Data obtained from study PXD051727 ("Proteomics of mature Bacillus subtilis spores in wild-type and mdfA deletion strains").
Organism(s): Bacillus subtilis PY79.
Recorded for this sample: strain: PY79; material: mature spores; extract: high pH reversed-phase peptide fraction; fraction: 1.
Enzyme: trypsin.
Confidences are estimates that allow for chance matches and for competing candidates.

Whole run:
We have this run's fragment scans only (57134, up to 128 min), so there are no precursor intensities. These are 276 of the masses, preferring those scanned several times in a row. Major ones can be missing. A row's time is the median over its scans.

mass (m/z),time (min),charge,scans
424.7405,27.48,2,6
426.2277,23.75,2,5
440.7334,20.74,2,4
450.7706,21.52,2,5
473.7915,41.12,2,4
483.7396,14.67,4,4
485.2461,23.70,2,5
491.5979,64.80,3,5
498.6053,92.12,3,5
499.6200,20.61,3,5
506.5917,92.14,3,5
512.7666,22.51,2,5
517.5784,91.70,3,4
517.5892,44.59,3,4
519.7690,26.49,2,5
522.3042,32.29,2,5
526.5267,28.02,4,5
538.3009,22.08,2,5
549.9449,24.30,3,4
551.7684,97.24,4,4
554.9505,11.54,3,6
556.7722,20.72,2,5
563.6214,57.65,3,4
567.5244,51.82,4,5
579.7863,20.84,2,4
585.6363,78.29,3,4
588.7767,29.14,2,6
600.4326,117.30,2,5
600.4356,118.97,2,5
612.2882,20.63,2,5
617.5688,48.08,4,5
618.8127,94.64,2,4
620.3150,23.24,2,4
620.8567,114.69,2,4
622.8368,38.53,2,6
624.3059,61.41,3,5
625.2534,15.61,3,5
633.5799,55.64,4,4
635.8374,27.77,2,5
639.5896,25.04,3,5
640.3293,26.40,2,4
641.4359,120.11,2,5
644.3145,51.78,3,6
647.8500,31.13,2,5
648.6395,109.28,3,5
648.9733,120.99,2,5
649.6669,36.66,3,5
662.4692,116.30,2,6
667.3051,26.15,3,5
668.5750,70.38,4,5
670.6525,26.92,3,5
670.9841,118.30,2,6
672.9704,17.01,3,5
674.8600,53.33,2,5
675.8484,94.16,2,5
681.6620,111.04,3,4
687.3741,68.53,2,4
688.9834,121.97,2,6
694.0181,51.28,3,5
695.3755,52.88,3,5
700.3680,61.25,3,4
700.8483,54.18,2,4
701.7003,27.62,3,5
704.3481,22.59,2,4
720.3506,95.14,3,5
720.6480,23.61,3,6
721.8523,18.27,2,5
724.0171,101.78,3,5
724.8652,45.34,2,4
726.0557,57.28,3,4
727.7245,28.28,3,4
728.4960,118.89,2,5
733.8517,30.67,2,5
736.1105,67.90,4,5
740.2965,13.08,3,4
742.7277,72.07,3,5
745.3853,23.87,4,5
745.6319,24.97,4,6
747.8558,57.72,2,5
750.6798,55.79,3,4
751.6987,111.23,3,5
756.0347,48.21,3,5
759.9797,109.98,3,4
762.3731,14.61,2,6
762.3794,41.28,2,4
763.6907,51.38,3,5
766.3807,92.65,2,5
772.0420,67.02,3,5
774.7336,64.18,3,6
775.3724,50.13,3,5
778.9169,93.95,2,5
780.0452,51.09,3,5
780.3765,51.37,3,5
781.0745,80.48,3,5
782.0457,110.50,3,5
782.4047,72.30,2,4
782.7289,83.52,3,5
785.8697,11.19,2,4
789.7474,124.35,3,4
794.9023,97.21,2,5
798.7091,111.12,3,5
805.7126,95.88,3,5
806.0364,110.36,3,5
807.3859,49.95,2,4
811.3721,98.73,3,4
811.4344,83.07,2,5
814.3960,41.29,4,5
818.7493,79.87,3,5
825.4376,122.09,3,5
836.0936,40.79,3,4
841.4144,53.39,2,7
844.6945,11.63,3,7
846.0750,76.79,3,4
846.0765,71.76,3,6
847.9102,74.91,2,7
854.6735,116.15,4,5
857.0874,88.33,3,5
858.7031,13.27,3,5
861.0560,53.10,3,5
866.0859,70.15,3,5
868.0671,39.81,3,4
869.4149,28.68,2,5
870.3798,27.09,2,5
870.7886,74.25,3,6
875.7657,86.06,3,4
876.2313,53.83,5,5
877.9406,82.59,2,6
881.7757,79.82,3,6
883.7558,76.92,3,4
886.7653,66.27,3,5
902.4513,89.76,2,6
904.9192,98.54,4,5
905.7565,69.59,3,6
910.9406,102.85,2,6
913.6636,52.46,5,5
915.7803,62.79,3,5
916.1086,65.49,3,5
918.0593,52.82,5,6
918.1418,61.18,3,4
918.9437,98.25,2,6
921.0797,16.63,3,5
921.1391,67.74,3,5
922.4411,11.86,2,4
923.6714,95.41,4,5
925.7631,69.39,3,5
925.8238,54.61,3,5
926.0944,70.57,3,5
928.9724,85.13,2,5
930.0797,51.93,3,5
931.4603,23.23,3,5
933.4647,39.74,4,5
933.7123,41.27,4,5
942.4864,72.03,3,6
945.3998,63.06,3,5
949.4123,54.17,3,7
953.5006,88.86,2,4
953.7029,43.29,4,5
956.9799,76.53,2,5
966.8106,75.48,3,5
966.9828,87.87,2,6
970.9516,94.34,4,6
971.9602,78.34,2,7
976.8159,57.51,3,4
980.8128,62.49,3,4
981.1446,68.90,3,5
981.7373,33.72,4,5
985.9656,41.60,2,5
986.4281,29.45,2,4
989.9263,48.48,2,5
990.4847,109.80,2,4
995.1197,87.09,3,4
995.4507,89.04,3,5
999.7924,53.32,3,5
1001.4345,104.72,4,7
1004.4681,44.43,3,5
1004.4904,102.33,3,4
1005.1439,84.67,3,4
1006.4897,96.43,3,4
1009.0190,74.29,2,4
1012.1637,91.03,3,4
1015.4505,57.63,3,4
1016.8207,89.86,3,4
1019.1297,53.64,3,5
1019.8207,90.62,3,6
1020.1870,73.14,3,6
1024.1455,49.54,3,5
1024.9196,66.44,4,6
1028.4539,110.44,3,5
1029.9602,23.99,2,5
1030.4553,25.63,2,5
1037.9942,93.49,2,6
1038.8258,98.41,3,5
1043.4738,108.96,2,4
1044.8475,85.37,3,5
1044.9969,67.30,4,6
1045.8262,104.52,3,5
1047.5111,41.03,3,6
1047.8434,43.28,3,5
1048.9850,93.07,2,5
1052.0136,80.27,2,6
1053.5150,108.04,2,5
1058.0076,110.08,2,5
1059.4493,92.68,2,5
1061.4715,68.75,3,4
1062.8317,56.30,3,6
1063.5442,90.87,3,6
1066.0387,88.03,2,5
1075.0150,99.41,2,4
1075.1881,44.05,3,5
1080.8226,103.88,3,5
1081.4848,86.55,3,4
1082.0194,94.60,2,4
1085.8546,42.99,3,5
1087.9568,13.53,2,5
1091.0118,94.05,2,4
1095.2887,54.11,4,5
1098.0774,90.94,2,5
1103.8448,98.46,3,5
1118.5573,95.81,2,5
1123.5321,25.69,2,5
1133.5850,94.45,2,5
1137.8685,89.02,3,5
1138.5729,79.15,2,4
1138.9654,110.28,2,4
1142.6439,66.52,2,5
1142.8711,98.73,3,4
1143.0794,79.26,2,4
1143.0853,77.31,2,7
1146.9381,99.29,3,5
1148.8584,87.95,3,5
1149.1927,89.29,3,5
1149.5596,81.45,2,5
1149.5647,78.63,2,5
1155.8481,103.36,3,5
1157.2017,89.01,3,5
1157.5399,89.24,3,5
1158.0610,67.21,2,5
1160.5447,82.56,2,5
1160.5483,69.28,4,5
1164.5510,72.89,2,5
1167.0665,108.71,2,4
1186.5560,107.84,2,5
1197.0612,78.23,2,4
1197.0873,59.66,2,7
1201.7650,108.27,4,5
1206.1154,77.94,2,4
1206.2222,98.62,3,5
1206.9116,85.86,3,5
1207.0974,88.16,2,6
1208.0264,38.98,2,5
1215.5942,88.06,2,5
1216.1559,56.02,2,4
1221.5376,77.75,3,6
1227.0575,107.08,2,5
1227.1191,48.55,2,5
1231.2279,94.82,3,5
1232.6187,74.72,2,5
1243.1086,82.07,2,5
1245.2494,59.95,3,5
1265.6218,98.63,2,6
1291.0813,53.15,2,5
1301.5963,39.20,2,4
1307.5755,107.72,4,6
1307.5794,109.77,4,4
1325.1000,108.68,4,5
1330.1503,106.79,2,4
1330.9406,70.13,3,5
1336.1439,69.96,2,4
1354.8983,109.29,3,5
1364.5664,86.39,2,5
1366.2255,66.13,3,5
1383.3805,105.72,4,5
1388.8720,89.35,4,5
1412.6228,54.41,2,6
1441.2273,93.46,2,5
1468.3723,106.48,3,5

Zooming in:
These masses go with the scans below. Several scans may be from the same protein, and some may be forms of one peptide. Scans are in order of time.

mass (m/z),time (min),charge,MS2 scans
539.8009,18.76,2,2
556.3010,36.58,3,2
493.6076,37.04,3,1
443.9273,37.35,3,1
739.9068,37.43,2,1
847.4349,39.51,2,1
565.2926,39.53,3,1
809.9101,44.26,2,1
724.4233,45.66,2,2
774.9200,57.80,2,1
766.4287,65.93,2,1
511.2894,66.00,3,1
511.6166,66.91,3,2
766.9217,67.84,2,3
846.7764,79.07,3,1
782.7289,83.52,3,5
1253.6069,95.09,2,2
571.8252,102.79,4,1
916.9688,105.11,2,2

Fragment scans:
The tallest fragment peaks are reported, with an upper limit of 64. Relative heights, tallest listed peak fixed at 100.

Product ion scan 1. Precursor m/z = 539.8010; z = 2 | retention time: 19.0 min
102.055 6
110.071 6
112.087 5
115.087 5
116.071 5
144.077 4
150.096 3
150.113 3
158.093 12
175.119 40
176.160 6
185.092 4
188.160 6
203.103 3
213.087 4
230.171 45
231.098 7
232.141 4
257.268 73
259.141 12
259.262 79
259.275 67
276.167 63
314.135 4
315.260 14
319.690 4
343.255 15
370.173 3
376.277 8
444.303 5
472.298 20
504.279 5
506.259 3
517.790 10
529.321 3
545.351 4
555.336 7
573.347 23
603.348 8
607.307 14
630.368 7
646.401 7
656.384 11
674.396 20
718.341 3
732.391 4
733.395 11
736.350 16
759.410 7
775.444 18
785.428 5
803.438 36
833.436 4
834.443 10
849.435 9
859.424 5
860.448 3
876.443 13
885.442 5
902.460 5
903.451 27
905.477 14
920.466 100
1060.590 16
Matches:
1. [TMT6plex]-IETTETR (99%)
Protein: Large ribosomal subunit protein bL17 (rplQ, P20277)
Matched peaks: 102.055 -> Imm-E, 112.087 -> Imm-R-NH3, 158.093 -> y1-NH3+, 175.119 -> y1+, 230.171 -> whole tag, 259.141 -> y2-NH3+, 276.167 -> y2+, 315.260 -> a1+, 343.255 -> b1+, 444.303 -> a2+, 472.298 -> b2+, 506.259 -> y4+, 545.351 -> a3+, 555.336 -> b3-H2O+, 573.347 -> b3+, 607.307 -> y5+, 646.401 -> a4+, 656.384 -> b4-H2O+, 674.396 -> b4+, 718.341 -> y6-H2O+, 736.350 -> y6+, 775.444 -> a5+, 785.428 -> b5-H2O+, 803.438 -> b5+

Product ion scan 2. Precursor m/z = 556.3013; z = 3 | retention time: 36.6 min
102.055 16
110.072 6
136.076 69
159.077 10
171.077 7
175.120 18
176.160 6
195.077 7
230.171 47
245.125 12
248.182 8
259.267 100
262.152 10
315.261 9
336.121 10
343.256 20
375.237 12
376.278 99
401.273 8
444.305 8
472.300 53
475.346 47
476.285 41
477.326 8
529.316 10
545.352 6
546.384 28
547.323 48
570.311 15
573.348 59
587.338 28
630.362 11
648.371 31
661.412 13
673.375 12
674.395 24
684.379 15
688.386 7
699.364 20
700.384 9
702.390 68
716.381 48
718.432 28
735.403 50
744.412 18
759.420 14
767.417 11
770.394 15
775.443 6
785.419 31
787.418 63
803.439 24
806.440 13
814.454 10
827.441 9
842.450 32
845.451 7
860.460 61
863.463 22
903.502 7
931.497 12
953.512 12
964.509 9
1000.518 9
Matches:
1. [TMT6plex]-IETETGASTATISR isolated at M+1 (99%)
Protein: Uncharacterized protein YerC (yerC, Q7BVT7)
Matched peaks: 102.055 -> Imm-E, 159.077 -> internal-TG, 175.120 -> y1+, 230.171 -> whole tag, 245.125 -> y2-NH3+, 262.152 -> y2+, 315.261 -> a1+, 343.256 -> b1+, 375.237 -> y3+, 444.305 -> a2+, 472.300 -> b2+, 476.285 -> y4+, 529.316 -> y5-H2O+, 545.352 -> a3+, 547.323 -> y5+, 573.348 -> b3+, 630.362 -> y6-H2O+, 648.371 -> y6+, 674.395 -> a4+, 684.379 -> b4-H2O+, 702.390 -> b4+, 735.403 -> y7+, 775.443 -> a5+, 803.439 -> b5+, 806.440 -> y8+, 842.450 -> b6-H2O+, 845.451 -> y9-H2O+, 860.460 -> b6+, 863.463 -> y9+, 903.502 -> a7+, 931.497 -> b7+, 964.509 -> y10+, 1000.518 -> b8-H2O+

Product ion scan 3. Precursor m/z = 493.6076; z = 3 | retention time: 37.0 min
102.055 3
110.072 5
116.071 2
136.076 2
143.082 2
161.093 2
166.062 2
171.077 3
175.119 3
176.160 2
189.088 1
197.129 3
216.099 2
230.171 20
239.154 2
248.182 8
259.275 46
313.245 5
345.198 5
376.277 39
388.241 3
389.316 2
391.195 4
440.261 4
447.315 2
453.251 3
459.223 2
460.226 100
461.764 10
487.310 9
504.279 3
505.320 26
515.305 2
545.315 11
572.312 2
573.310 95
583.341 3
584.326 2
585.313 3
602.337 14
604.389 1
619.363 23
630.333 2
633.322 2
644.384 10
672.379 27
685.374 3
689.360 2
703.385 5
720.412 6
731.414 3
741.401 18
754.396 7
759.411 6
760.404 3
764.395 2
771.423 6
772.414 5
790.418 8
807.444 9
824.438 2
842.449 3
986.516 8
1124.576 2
Matches:
1. [TMT6plex]-DDLVSTNEK[TMT6plex] (99%)
Protein: Malate dehydrogenase (mdh, P49814)
Matched peaks: 102.055 -> Imm-E, 161.093 -> internal-ST-CO, 171.077 -> internal-ST-H2O, 189.088 -> internal-ST, 216.099 -> internal-TN, 230.171 -> whole tag, 345.198 -> b1+, 376.277 -> y1+, 460.226 -> b2+, 487.310 -> y2-H2O+, 505.320 -> y2+, 545.315 -> a3+, 573.310 -> b3+, 602.337 -> y3-NH3+, 619.363 -> y3+, 644.384 -> a4+, 672.379 -> b4+, 703.385 -> y4-NH3+, 720.412 -> y4+, 731.414 -> a5+, 741.401 -> b5-H2O+, 759.411 -> b5+, 790.418 -> y5-NH3+, 807.444 -> y5+, 842.449 -> b6-H2O+

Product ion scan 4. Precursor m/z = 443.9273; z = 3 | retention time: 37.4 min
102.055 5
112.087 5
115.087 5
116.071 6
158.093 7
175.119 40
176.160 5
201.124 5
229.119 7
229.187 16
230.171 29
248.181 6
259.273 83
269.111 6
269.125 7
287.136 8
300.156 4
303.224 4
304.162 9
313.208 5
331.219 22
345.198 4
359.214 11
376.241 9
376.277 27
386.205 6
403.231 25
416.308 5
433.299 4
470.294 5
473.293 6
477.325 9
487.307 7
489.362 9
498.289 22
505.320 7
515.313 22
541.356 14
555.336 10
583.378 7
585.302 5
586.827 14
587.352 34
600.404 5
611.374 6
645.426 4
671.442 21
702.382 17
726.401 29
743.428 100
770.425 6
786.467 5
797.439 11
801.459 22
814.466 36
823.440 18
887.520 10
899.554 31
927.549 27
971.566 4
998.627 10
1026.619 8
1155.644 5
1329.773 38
Matches:
1. [TMT6plex]-ERIDAIVER (99%)
Protein: Malate dehydrogenase (mdh, P49814)
Matched peaks: 102.055 -> Imm-E, 112.087 -> Imm-R-NH3, 158.093 -> y1-NH3+, 175.119 -> y1+, 201.124 -> internal-ID-CO, 229.119 -> internal-ID, 230.171 -> whole tag, 287.136 -> y2-NH3+, 300.156 -> internal-IDA, 304.162 -> y2+, 331.219 -> a1+, 359.214 -> b1+, 386.205 -> y3-NH3+, 403.231 -> y3+, 498.289 -> b2-NH3+, 515.313 -> b2+, 587.352 -> y5+, 600.404 -> a3+, 611.374 -> b3-NH3+, 702.382 -> y6+, 726.401 -> b4-NH3+, 743.428 -> b4+, 786.467 -> a5+, 797.439 -> b5-NH3+, 814.466 -> b5+, 899.554 -> a6+, 927.549 -> b6+, 971.566 -> y8+, 998.627 -> a7+, 1026.619 -> b7+, 1329.773 -> p+

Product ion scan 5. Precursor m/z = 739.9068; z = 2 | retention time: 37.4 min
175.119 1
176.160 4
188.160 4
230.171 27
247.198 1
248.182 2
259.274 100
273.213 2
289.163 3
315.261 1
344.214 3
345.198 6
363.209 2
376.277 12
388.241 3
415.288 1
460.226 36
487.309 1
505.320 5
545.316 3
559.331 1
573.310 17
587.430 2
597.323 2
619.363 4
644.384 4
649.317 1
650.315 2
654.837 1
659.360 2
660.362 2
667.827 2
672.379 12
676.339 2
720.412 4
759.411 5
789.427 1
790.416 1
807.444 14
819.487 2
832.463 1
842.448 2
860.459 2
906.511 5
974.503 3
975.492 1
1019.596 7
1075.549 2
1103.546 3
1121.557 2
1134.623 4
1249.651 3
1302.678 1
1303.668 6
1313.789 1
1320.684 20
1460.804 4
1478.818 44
Same neutral mass as scan 3, at another charge and at about the same time. Recurring here: that scan's b3+, b4+, b5+, y1+, y2+, y3+, y4+ and y5+.
Matches:
1. [TMT6plex]-DDLVSTNEK[TMT6plex] (99%)
Protein: Malate dehydrogenase (mdh, P49814)
Matched peaks: 230.171 -> whole tag, 345.198 -> b1+, 376.277 -> y1+, 460.226 -> b2+, 487.309 -> y2-H2O+, 505.320 -> y2+, 545.316 -> a3+, 573.310 -> b3+, 619.363 -> y3+, 644.384 -> a4+, 672.379 -> b4+, 720.412 -> y4+, 759.411 -> b5+, 789.427 -> y5-H2O+, 790.416 -> y5-NH3+, 807.444 -> y5+, 832.463 -> a6+, 842.448 -> b6-H2O+, 860.459 -> b6+, 906.511 -> y6+, 974.503 -> b7+, 1019.596 -> y7+, 1075.549 -> a8+, 1103.546 -> b8+, 1134.623 -> y8+, 1478.818 -> p+

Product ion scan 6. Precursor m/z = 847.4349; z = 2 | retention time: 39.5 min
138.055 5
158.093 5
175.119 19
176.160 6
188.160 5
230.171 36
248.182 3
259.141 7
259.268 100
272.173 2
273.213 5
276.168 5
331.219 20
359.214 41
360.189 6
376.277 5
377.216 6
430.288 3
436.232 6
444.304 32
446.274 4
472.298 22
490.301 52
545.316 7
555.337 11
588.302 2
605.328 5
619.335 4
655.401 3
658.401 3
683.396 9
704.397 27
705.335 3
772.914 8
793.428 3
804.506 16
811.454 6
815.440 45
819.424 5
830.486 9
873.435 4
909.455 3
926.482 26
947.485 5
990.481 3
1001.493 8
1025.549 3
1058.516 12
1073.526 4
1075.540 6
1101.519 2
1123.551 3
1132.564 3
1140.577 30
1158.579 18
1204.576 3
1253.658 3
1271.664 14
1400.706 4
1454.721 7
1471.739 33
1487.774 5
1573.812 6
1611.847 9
Matches:
1. [TMT6plex]-EIM[Oxidation]QQDVDITTR (99%)
Protein: Uncharacterized protein YraE (yraE, O06011)
Matched peaks: 158.093 -> y1-NH3+, 175.119 -> y1+, 230.171 -> whole tag, 259.141 -> y2-NH3+, 276.168 -> y2+, 331.219 -> a1+, 359.214 -> b1+, 360.189 -> y3-NH3+, 377.216 -> y3+, 444.304 -> a2+, 472.298 -> b2+, 490.301 -> y4+, 555.337 -> b3-CH4SO+, 588.302 -> y5-NH3+, 605.328 -> y5+, 619.335 -> b3+, 683.396 -> b4-CH4SO+, 704.397 -> y6+, 811.454 -> b5-CH4SO+, 815.440 -> p-CH4SO++, 819.424 -> y7+, 926.482 -> b6-CH4SO+, 947.485 -> y8+, 990.481 -> b6+, 1025.549 -> b7-CH4SO+, 1058.516 -> y9-NH3+, 1075.540 -> y9+, 1140.577 -> b8-CH4SO+, 1158.579 -> y10-CH4SO+, 1204.576 -> b8+, 1253.658 -> b9-CH4SO+, 1271.664 -> y11-CH4SO+, 1400.706 -> b10-H2O+

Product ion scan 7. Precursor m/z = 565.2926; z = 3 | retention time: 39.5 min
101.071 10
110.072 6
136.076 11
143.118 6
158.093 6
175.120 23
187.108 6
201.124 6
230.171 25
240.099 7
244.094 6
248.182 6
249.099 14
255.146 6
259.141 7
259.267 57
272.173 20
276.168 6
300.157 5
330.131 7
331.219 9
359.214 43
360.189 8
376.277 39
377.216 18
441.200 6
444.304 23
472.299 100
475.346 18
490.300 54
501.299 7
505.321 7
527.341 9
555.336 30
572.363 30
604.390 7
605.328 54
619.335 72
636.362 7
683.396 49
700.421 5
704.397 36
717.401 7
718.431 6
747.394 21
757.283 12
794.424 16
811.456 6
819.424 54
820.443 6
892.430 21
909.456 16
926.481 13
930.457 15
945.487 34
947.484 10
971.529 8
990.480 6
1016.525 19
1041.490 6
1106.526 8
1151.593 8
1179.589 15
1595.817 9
Same neutral mass as scan 6, at another charge and at about the same time. Shared peaks include scan 6's y1+, y2+, y3+, y4+, y5+, y6+, y7+ and y8+.
Matches:
1. [TMT6plex]-EIM[Oxidation]QQDVDITTR (99%)
Protein: Uncharacterized protein YraE (yraE, O06011)
Matched peaks: 101.071 -> Imm-Q, 158.093 -> y1-NH3+, 175.120 -> y1+, 230.171 -> whole tag, 244.094 -> internal-QD, 259.141 -> y2-NH3+, 276.168 -> y2+, 330.131 -> internal-DVD, 331.219 -> a1+, 359.214 -> b1+, 360.189 -> y3-NH3+, 377.216 -> y3+, 444.304 -> a2+, 472.299 -> b2+, 490.300 -> y4+, 555.336 -> b3-CH4SO+, 605.328 -> y5+, 619.335 -> b3+, 683.396 -> b4-CH4SO+, 704.397 -> y6+, 747.394 -> b4+, 811.456 -> b5-CH4SO+, 819.424 -> y7+, 926.481 -> b6-CH4SO+, 930.457 -> y8-NH3+, 947.484 -> y8+, 990.480 -> b6+

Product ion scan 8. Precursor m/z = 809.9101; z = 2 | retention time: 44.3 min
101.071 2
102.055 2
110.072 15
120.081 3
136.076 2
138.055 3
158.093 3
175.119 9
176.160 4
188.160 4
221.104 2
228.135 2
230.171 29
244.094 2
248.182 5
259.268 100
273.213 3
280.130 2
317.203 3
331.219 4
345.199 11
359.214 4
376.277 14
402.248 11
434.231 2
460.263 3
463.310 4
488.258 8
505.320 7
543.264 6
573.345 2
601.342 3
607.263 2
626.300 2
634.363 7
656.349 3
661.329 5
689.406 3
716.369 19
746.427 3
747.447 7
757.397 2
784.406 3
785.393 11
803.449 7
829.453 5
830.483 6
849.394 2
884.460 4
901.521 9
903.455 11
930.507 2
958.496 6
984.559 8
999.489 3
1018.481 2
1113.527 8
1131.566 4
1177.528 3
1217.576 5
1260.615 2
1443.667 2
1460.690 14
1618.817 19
Matches:
1. [TMT6plex]-EELDLESGDQVR (99%)
Protein: Pyruvate dehydrogenase inhibitor (pdhI, Q45063)
Matched peaks: 101.071 -> Imm-Q, 102.055 -> Imm-E, 158.093 -> y1-NH3+, 175.119 -> y1+, 230.171 -> whole tag, 331.219 -> a1+, 359.214 -> b1+, 402.248 -> y3+, 460.263 -> a2+, 488.258 -> b2+, 573.345 -> a3+, 601.342 -> b3+, 661.329 -> y6+, 716.369 -> b4+, 829.453 -> b5+, 903.455 -> y8+, 930.507 -> a6+, 958.496 -> b6+, 1018.481 -> y9+, 1131.566 -> y10+, 1217.576 -> b9+, 1260.615 -> y11+, 1618.817 -> p+

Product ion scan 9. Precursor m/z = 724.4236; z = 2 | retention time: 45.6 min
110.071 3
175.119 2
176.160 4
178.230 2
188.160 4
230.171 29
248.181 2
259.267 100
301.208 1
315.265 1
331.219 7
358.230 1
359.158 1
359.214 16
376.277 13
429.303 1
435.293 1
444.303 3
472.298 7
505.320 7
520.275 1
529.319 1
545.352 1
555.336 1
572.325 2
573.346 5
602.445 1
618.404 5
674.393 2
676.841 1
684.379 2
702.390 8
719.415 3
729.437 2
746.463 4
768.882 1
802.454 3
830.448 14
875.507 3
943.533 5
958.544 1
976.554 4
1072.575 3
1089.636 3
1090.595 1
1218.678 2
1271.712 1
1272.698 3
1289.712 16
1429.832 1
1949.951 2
Matches:
1. [TMT6plex]-ELTEQIEK[TMT6plex] (99%)
Protein: Bifunctional riboflavin kinase/FMN adenylyltransferase (ribC, P54575)
Matched peaks: 230.171 -> whole tag, 331.219 -> a1+, 359.158 -> internal-TEQ, 359.214 -> b1+, 376.277 -> y1+, 444.303 -> a2+, 472.298 -> b2+, 505.320 -> y2+, 545.352 -> a3+, 555.336 -> b3-H2O+, 573.346 -> b3+, 618.404 -> y3+, 674.393 -> a4+, 684.379 -> b4-H2O+, 702.390 -> b4+, 729.437 -> y4-NH3+, 746.463 -> y4+, 802.454 -> a5+, 830.448 -> b5+, 875.507 -> y5+, 943.533 -> b6+, 958.544 -> y6-H2O+, 976.554 -> y6+, 1072.575 -> b7+, 1089.636 -> y7+

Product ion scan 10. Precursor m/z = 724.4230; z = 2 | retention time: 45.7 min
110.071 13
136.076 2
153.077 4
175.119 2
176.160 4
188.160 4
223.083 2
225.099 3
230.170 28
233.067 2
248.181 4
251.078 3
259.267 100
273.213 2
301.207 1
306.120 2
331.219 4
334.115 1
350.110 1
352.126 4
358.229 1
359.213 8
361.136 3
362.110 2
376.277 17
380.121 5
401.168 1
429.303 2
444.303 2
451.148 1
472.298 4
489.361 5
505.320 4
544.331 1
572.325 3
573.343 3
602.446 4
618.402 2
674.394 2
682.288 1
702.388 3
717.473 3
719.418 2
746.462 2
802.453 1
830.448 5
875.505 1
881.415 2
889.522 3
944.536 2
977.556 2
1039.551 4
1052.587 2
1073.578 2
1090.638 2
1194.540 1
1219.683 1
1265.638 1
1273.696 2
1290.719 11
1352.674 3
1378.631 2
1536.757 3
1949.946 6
The same precursor as scan 9 and at about the same time. The peaks in common include that scan's b3+, b4+, b5+, y1+, y2+, y3+, y4+ and y5+.
Matches:
1. [TMT6plex]-ELTEQIEK[TMT6plex] (99%)
Protein: Bifunctional riboflavin kinase/FMN adenylyltransferase (ribC, P54575)
Matched peaks: 230.170 -> whole tag, 331.219 -> a1+, 359.213 -> b1+, 376.277 -> y1+, 444.303 -> a2+, 472.298 -> b2+, 505.320 -> y2+, 573.343 -> b3+, 618.402 -> y3+, 674.394 -> a4+, 702.388 -> b4+, 746.462 -> y4+, 802.453 -> a5+, 830.448 -> b5+, 875.505 -> y5+

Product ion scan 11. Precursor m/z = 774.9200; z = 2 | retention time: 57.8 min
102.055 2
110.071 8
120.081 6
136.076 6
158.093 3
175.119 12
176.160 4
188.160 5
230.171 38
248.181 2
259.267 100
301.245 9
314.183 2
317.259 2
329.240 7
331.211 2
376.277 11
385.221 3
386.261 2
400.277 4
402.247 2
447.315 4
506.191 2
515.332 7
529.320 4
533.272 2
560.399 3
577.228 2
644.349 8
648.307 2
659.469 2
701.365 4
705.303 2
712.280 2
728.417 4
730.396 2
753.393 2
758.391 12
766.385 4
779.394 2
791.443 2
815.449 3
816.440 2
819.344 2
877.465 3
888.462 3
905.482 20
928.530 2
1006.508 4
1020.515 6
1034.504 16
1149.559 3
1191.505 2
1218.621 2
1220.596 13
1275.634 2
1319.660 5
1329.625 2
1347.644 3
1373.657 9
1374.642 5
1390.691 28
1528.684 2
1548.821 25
Matches:
1. [TMT6plex]-VAEDNFEIAGVR (90%)
Protein: Uncharacterized N-acetyltransferase YuaI (yuaI, O32075)
Matched peaks: 102.055 -> Imm-E, 120.081 -> Imm-F, 158.093 -> y1-NH3+, 175.119 -> y1+, 230.171 -> whole tag, 301.245 -> a1+, 314.183 -> y3-NH3+, 329.240 -> b1+, 331.211 -> y3+, 385.221 -> y4-NH3+, 400.277 -> b2+, 402.247 -> y4+, 506.191 -> internal-EDNF, 515.332 -> y5+, 529.320 -> b3+, 644.349 -> b4+, 730.396 -> a5+, 758.391 -> b5+, 791.443 -> y7+, 888.462 -> y8-NH3+, 905.482 -> y8+, 1006.508 -> a7+, 1020.515 -> y9+, 1034.504 -> b7+, 1149.559 -> y10+, 1218.621 -> b9+, 1220.596 -> y11+, 1548.821 -> p+

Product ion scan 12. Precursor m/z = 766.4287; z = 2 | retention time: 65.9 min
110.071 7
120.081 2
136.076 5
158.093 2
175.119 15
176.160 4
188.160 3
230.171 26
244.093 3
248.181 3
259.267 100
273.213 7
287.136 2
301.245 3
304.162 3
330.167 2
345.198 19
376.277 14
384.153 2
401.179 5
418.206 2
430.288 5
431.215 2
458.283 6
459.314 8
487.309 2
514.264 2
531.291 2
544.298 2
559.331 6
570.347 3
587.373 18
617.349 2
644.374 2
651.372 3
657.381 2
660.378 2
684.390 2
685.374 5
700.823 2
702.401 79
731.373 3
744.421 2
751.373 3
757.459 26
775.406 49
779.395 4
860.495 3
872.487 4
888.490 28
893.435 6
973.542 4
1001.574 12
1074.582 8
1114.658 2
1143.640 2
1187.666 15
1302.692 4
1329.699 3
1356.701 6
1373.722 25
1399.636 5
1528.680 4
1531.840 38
Matches:
1. [TMT6plex]-DLTTDLIINER (99%)
Protein: Large ribosomal subunit protein bL17 (rplQ, P20277)
Matched peaks: 158.093 -> y1-NH3+, 175.119 -> y1+, 230.171 -> whole tag, 287.136 -> y2-NH3+, 304.162 -> y2+, 330.167 -> internal-TDL, 345.198 -> b1+, 401.179 -> y3-NH3+, 418.206 -> y3+, 430.288 -> a2+, 431.215 -> internal-LTTD, 458.283 -> b2+, 514.264 -> y4-NH3+, 531.291 -> y4+, 559.331 -> b3+, 644.374 -> y5+, 660.378 -> b4+, 757.459 -> y6+, 775.406 -> b5+, 860.495 -> a6+, 872.487 -> y7+, 888.490 -> b6+, 973.542 -> y8+, 1001.574 -> b7+, 1074.582 -> y9+, 1114.658 -> b8+, 1187.666 -> y10+

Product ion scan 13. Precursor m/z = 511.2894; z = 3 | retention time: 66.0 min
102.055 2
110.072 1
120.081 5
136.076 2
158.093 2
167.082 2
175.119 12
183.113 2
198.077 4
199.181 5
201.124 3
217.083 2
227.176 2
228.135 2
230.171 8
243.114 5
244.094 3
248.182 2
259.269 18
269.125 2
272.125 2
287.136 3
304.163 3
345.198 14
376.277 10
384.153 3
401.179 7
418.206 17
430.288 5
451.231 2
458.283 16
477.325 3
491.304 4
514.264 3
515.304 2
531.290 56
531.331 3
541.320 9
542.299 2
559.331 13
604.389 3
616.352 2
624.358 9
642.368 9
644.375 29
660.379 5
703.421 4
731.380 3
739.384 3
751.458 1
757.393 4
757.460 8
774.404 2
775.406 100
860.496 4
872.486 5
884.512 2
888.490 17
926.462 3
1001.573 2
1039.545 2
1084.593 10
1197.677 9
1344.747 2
Same neutral mass as scan 12, at another charge and at about the same time. Shared peaks include that scan's b7+, y1+, y2+, y3+, y4+, y5+, y6+ and y7+.
Matches:
1. [TMT6plex]-DLTTDLIINER (99%)
Protein: Large ribosomal subunit protein bL17 (rplQ, P20277)
Matched peaks: 102.055 -> Imm-E, 158.093 -> y1-NH3+, 175.119 -> y1+, 199.181 -> internal-LI-CO, 217.083 -> internal-TD, 227.176 -> internal-LI, 228.135 -> internal-IN, 230.171 -> whole tag, 244.094 -> internal-NE, 287.136 -> y2-NH3+, 304.163 -> y2+, 345.198 -> b1+, 401.179 -> y3-NH3+, 418.206 -> y3+, 430.288 -> a2+, 458.283 -> b2+, 514.264 -> y4-NH3+, 531.290 -> y4+, 531.331 -> a3+, 541.320 -> b3-H2O+, 559.331 -> b3+, 642.368 -> b4-H2O+, 644.375 -> y5+, 660.379 -> b4+, 757.393 -> b5-H2O+, 757.460 -> y6+, 775.406 -> b5+, 860.496 -> a6+, 872.486 -> y7+, 888.490 -> b6+, 1001.573 -> b7+

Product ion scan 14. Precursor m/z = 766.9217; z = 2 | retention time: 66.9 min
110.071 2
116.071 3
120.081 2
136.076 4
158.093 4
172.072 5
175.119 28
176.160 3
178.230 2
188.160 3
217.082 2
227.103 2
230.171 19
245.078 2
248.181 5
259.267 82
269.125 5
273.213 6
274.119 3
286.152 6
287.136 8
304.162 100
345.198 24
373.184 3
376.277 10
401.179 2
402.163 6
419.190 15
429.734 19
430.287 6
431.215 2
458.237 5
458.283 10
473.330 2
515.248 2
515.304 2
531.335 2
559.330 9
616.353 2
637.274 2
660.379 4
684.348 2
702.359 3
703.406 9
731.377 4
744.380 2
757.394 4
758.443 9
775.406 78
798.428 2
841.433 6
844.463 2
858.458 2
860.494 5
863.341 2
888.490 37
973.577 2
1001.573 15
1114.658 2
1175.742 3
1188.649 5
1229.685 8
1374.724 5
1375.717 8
Compared with scan 13, this peptide measures about 0.98 Da heavier. Recurring here: that scan's b2+, b3+, b4+, b5+, b6+, b7+, y1+ and y2+. Shifted by that mass: scan 13's y3+ to 419.190, y6+ to 758.443.
Matches:
1. [TMT6plex]-DLTTDLIIN[Deamidated]ER (99%)
Protein: Large ribosomal subunit protein bL17 (rplQ, P20277)
Matched peaks: 158.093 -> y1-NH3+, 175.119 -> y1+, 217.082 -> internal-TD, 230.171 -> whole tag, 245.078 -> internal-N[Deamidated]E, 286.152 -> y2-H2O+, 287.136 -> y2-NH3+, 304.162 -> y2+, 345.198 -> b1+, 401.179 -> y3-H2O+, 402.163 -> y3-NH3+, 419.190 -> y3+, 430.287 -> a2+, 431.215 -> internal-LTTD, 458.283 -> b2+, 515.248 -> y4-NH3+, 531.335 -> a3+, 559.330 -> b3+, 660.379 -> b4+, 757.394 -> b5-H2O+, 758.443 -> y6+, 775.406 -> b5+, 860.494 -> a6+, 888.490 -> b6+, 973.577 -> a7+, 1001.573 -> b7+, 1114.658 -> b8+, 1188.649 -> y10+, 1229.685 -> b9+

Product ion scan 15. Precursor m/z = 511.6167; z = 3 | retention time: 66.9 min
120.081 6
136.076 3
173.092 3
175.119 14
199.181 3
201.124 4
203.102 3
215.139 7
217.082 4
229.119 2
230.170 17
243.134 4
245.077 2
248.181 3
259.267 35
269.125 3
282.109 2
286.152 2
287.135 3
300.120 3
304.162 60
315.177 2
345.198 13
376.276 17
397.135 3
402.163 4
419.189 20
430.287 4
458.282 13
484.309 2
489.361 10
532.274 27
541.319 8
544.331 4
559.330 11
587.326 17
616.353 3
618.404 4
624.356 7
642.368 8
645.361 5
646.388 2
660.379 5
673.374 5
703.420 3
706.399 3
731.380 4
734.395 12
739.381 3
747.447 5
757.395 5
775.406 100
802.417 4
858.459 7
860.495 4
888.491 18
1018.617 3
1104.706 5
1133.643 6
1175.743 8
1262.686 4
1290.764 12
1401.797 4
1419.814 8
The same neutral mass as scan 14, at another charge and at about the same time. Recurring here: that scan's b2+, b3+, b4+, b5+, b6+, y1+, y2+ and y3+.
Matches:
1. [TMT6plex]-DLTTDLIIN[Deamidated]ER (99%)
Protein: Large ribosomal subunit protein bL17 (rplQ, P20277)
Matched peaks: 175.119 -> y1+, 201.124 -> internal-DL-CO, 203.102 -> internal-TT, 215.139 -> internal-LT, 217.082 -> internal-TD, 229.119 -> internal-DL, 230.170 -> whole tag, 245.077 -> internal-N[Deamidated]E, 286.152 -> y2-H2O+, 287.135 -> y2-NH3+, 304.162 -> y2+, 345.198 -> b1+, 402.163 -> y3-NH3+, 419.189 -> y3+, 430.287 -> a2+, 458.282 -> b2+, 532.274 -> y4+, 541.319 -> b3-H2O+, 559.330 -> b3+, 642.368 -> b4-H2O+, 645.361 -> y5+, 660.379 -> b4+, 757.395 -> b5-H2O+, 775.406 -> b5+, 860.495 -> a6+, 888.491 -> b6+

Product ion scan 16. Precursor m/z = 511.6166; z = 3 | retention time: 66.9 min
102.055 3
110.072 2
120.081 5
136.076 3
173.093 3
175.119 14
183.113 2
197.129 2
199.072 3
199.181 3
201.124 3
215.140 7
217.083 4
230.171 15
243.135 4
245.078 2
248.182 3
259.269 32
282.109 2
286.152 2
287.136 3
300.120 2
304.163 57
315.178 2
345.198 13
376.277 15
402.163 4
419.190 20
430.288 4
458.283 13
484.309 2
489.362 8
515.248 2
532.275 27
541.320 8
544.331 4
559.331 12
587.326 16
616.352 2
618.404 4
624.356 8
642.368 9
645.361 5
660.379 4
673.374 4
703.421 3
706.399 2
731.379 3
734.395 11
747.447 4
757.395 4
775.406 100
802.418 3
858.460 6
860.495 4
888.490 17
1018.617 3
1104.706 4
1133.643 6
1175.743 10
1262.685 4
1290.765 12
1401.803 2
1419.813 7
Same precursor as scan 15 and at about the same time. Recurring here: scan 15's b4+, b5+, b6+, y1+, y2+, y3+, y4+ and y5+.
Matches:
1. [TMT6plex]-DLTTDLIIN[Deamidated]ER (99%)
Protein: Large ribosomal subunit protein bL17 (rplQ, P20277)
Matched peaks: 102.055 -> Imm-E, 175.119 -> y1+, 197.129 -> internal-LT-H2O, 199.072 -> internal-TD-H2O, 215.140 -> internal-LT, 217.083 -> internal-TD, 230.171 -> whole tag, 245.078 -> internal-N[Deamidated]E, 286.152 -> y2-H2O+, 287.136 -> y2-NH3+, 304.163 -> y2+, 345.198 -> b1+, 402.163 -> y3-NH3+, 419.190 -> y3+, 430.288 -> a2+, 458.283 -> b2+, 515.248 -> y4-NH3+, 532.275 -> y4+, 541.320 -> b3-H2O+, 559.331 -> b3+, 642.368 -> b4-H2O+, 645.361 -> y5+, 660.379 -> b4+, 757.395 -> b5-H2O+, 775.406 -> b5+, 860.495 -> a6+, 888.490 -> b6+

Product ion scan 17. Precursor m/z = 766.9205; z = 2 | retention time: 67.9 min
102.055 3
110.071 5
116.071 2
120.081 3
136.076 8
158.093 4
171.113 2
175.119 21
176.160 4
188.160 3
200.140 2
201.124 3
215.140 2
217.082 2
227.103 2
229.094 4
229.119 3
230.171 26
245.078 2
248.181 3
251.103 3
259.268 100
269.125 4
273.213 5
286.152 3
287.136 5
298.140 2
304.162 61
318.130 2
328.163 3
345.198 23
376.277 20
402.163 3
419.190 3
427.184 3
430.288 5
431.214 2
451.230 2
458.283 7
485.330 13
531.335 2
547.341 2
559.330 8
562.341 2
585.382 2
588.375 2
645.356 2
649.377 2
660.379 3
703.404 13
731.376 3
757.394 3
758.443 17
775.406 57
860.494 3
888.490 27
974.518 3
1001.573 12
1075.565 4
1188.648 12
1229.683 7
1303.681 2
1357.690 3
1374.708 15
The same neutral mass as scan 16, at another charge. Recurring here: that scan's b3+, b4+, b5+, b6+, y1+, y2+, y3+ and y5+.
Matches:
1. [TMT6plex]-DLTTDLIIN[Deamidated]ER (99%)
Protein: Large ribosomal subunit protein bL17 (rplQ, P20277)
Matched peaks: 102.055 -> Imm-E, 158.093 -> y1-NH3+, 175.119 -> y1+, 201.124 -> internal-DL-CO, 215.140 -> internal-LT, 217.082 -> internal-TD, 229.119 -> internal-DL, 230.171 -> whole tag, 245.078 -> internal-N[Deamidated]E, 286.152 -> y2-H2O+, 287.136 -> y2-NH3+, 304.162 -> y2+, 318.130 -> internal-TTD, 345.198 -> b1+, 402.163 -> y3-NH3+, 419.190 -> y3+, 430.288 -> a2+, 431.214 -> internal-LTTD, 458.283 -> b2+, 531.335 -> a3+, 559.330 -> b3+, 645.356 -> y5+, 660.379 -> b4+, 757.394 -> b5-H2O+, 758.443 -> y6+, 775.406 -> b5+, 860.494 -> a6+, 888.490 -> b6+, 974.518 -> y8+, 1001.573 -> b7+, 1075.565 -> y9+, 1188.648 -> y10+, 1229.683 -> b9+

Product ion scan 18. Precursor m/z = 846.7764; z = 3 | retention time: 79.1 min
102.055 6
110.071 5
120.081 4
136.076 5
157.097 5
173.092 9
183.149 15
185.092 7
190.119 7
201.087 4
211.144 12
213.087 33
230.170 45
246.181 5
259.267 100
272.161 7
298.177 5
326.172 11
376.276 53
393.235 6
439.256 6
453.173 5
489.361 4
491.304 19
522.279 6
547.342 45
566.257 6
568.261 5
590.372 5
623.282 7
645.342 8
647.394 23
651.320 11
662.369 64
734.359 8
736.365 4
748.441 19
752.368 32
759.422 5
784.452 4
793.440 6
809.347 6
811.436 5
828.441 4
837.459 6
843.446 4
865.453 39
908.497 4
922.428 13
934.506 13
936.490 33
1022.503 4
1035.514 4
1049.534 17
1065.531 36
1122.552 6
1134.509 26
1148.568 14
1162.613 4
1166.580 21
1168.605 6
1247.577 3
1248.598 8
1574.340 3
Matches:
1. [TMT6plex]-YEETLAETPLLDGETGVDK[TMT6plex] (99%)
Protein: Asparagine synthetase [glutamine-hydrolyzing] 3 (asnO, O05272)
Matched peaks: 102.055 -> Imm-E, 136.076 -> Imm-Y, 157.097 -> internal-GV, 173.092 -> internal-AE-CO, 183.149 -> internal-PL-CO, 201.087 -> internal-AE, 211.144 -> internal-PL, 230.170 -> whole tag, 376.276 -> y1+, 393.235 -> b1+, 439.256 -> internal-PLLD, 491.304 -> y2+, 522.279 -> b2+, 590.372 -> y3+, 647.394 -> y4+, 651.320 -> b3+, 734.359 -> b4-H2O+, 748.441 -> y5+, 752.368 -> b4+, 828.441 -> y14-H2O++, 837.459 -> a5+, 865.453 -> b5+, 908.497 -> a6+, 934.506 -> y7+, 936.490 -> b6+, 1049.534 -> y8+, 1065.531 -> b7+, 1148.568 -> b8-H2O+, 1162.613 -> y9+, 1166.580 -> b8+

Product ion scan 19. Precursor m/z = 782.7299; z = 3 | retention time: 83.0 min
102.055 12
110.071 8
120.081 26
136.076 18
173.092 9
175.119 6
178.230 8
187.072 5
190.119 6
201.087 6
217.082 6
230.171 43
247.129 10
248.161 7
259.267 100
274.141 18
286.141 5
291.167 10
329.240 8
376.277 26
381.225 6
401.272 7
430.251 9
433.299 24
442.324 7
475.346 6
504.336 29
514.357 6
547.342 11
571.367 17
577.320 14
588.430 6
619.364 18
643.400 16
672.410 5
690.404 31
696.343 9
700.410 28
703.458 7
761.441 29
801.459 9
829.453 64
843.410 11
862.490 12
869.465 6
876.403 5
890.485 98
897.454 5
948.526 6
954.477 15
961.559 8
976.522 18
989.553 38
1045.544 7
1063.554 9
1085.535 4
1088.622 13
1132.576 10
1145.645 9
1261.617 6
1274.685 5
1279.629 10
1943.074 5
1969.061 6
Matches:
1. [TMT6plex]-VLEEEFSSELGDYNAGK[TMT6plex] isolated at M+1 (90%)
Protein: Uncharacterized protein YkzE (ykzE, O31659)
Matched peaks: 102.055 -> Imm-E, 120.081 -> Imm-F, 136.076 -> Imm-Y, 230.171 -> whole tag, 286.141 -> internal-LGD, 329.240 -> b1+, 376.277 -> y1+, 433.299 -> y2+, 442.324 -> b2+, 504.336 -> y3+, 571.367 -> b3+, 700.410 -> b4+, 801.459 -> a5+, 829.453 -> b5+, 948.526 -> a6+, 976.522 -> b6+, 1045.544 -> b7-H2O+, 1063.554 -> b7+, 1132.576 -> b8-H2O+, 1261.617 -> b9-H2O+, 1279.629 -> b9+

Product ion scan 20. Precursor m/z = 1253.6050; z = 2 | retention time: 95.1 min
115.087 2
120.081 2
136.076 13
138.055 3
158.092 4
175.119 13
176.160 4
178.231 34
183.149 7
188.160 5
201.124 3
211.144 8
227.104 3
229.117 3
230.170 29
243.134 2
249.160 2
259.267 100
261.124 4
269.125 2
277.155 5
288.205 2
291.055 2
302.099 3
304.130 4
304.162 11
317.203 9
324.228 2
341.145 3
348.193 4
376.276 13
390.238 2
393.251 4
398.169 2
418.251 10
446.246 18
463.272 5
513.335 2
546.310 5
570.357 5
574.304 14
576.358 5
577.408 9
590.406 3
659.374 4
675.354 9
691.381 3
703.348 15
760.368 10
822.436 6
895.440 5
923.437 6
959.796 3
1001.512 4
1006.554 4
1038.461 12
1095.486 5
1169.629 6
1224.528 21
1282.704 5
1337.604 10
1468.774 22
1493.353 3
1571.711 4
Matches:
1. [TMT6plex]-SEQEGYDGELYAIYLLEER (90%)
Protein: Uncharacterized N-acetyltransferase YuaI (yuaI, O32075)
Matched peaks: 136.076 -> Imm-Y, 158.092 -> y1-NH3+, 175.119 -> y1+, 230.170 -> whole tag, 243.134 -> internal-EL, 249.160 -> internal-LY-CO, 277.155 -> internal-LY, 302.099 -> internal-DGE, 304.162 -> y2+, 317.203 -> b1+, 348.193 -> internal-LYA, 390.238 -> internal-IYL, 418.251 -> a2+, 446.246 -> b2+, 546.310 -> a3+, 574.304 -> b3+, 659.374 -> y5+, 675.354 -> a4+, 703.348 -> b4+, 760.368 -> b5+, 822.436 -> y6+, 895.440 -> a6+, 923.437 -> b6+, 1006.554 -> y8+, 1038.461 -> b7+, 1095.486 -> b8+, 1169.629 -> y9+, 1224.528 -> b9+, 1282.704 -> y10+, 1337.604 -> b10+, 1468.774 -> y12+, 1571.711 -> b12+

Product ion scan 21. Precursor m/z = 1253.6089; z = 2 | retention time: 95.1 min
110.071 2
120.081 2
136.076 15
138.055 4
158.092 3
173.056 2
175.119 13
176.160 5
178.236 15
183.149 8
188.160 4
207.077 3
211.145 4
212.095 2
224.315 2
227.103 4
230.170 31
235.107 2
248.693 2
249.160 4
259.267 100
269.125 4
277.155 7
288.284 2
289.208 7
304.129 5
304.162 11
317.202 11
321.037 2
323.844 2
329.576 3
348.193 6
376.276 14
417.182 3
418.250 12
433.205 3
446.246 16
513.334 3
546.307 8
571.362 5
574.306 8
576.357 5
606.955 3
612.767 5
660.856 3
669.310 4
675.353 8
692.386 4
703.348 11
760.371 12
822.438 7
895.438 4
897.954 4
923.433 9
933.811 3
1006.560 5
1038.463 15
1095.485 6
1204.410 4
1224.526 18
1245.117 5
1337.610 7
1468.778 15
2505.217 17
The same precursor as scan 20 and at about the same time. Shared peaks include that scan's b8+, b9+, b10+, y1+, y2+, y6+, y8+ and y12+.
Matches:
1. [TMT6plex]-SEQEGYDGELYAIYLLEER (99%)
Protein: Uncharacterized N-acetyltransferase YuaI (yuaI, O32075)
Matched peaks: 136.076 -> Imm-Y, 158.092 -> y1-NH3+, 173.056 -> internal-DG, 175.119 -> y1+, 230.170 -> whole tag, 235.107 -> internal-YA, 249.160 -> internal-LY-CO, 277.155 -> internal-LY, 289.208 -> a1+, 304.162 -> y2+, 317.202 -> b1+, 348.193 -> internal-LYA, 418.250 -> a2+, 433.205 -> y3+, 446.246 -> b2+, 546.307 -> a3+, 574.306 -> b3+, 675.353 -> a4+, 703.348 -> b4+, 760.371 -> b5+, 822.438 -> y6+, 895.438 -> a6+, 923.433 -> b6+, 1006.560 -> y8+, 1038.463 -> b7+, 1095.485 -> b8+, 1224.526 -> b9+, 1337.610 -> b10+, 1468.778 -> y12+

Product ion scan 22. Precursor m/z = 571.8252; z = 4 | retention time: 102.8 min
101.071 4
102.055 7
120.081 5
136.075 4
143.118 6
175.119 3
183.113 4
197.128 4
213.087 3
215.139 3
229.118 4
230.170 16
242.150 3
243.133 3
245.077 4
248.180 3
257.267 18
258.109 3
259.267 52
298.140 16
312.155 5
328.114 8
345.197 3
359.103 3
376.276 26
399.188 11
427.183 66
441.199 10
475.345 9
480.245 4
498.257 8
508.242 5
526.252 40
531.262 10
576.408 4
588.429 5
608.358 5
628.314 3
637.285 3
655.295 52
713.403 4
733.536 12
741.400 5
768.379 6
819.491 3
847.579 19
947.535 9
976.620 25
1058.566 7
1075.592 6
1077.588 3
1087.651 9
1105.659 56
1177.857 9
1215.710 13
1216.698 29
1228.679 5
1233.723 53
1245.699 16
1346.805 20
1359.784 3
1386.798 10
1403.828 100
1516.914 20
Matches: unidentified

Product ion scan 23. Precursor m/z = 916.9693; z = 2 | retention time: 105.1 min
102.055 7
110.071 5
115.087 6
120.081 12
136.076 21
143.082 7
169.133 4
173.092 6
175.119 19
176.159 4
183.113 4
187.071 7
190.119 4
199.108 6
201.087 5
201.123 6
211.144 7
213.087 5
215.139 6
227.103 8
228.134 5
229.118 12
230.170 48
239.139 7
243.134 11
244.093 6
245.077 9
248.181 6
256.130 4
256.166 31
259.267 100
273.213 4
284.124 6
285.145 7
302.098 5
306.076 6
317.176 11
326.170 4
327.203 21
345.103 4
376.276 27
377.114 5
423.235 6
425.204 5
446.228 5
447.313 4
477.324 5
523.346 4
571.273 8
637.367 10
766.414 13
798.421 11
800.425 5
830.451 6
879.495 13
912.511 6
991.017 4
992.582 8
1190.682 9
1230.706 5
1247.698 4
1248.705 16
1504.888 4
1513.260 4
Matches: no reliable match

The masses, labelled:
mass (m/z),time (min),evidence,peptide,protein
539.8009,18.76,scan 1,[TMT6plex]-IETTETR,rplQ
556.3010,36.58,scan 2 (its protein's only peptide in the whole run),[TMT6plex]-IETETGASTATISR isolated at M+1,yerC (rests on one peptide)
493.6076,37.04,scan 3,[TMT6plex]-DDLVSTNEK[TMT6plex],mdh
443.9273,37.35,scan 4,[TMT6plex]-ERIDAIVER,mdh
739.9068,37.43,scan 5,[TMT6plex]-DDLVSTNEK[TMT6plex],mdh
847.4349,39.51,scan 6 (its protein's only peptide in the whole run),[TMT6plex]-EIM[Oxidation]QQDVDITTR,yraE (rests on one peptide)
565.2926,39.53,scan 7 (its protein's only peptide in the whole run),[TMT6plex]-EIM[Oxidation]QQDVDITTR,yraE (rests on one peptide)
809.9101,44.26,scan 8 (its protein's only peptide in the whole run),[TMT6plex]-EELDLESGDQVR,pdhI (rests on one peptide)
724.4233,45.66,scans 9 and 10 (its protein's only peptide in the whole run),[TMT6plex]-ELTEQIEK[TMT6plex],ribC (rests on one peptide)
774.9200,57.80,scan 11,[TMT6plex]-VAEDNFEIAGVR,yuaI
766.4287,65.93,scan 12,[TMT6plex]-DLTTDLIINER,rplQ
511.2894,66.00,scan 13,[TMT6plex]-DLTTDLIINER,rplQ
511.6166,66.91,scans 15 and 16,[TMT6plex]-DLTTDLIIN[Deamidated]ER,rplQ
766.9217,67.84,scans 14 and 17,[TMT6plex]-DLTTDLIIN[Deamidated]ER,rplQ
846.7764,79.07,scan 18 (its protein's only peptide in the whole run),[TMT6plex]-YEETLAETPLLDGETGVDK[TMT6plex],asnO (rests on one peptide)
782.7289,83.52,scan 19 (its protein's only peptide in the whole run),[TMT6plex]-VLEEEFSSELGDYNAGK[TMT6plex] isolated at M+1,ykzE (rests on one peptide)
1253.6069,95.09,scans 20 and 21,[TMT6plex]-SEQEGYDGELYAIYLLEER,yuaI
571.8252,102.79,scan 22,unassigned,-
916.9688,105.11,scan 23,unassigned,-

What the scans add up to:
- Scans 1, 12, 13, 14, 15, 16 and 17: 2 peptides of Large ribosomal subunit protein bL17 (rplQ, P20277). These scans cover residues 19-36 of its 120 residues.
- Scans 3, 4 and 5: 2 peptides of Malate dehydrogenase (mdh, P49814). These scans cover residues 94-102 and 205-213 of its 312 residues.
- Scans 11, 20 and 21: 2 peptides of Uncharacterized N-acetyltransferase YuaI (yuaI, O32075). These scans cover residues 77-95 and 142-153 of its 173 residues.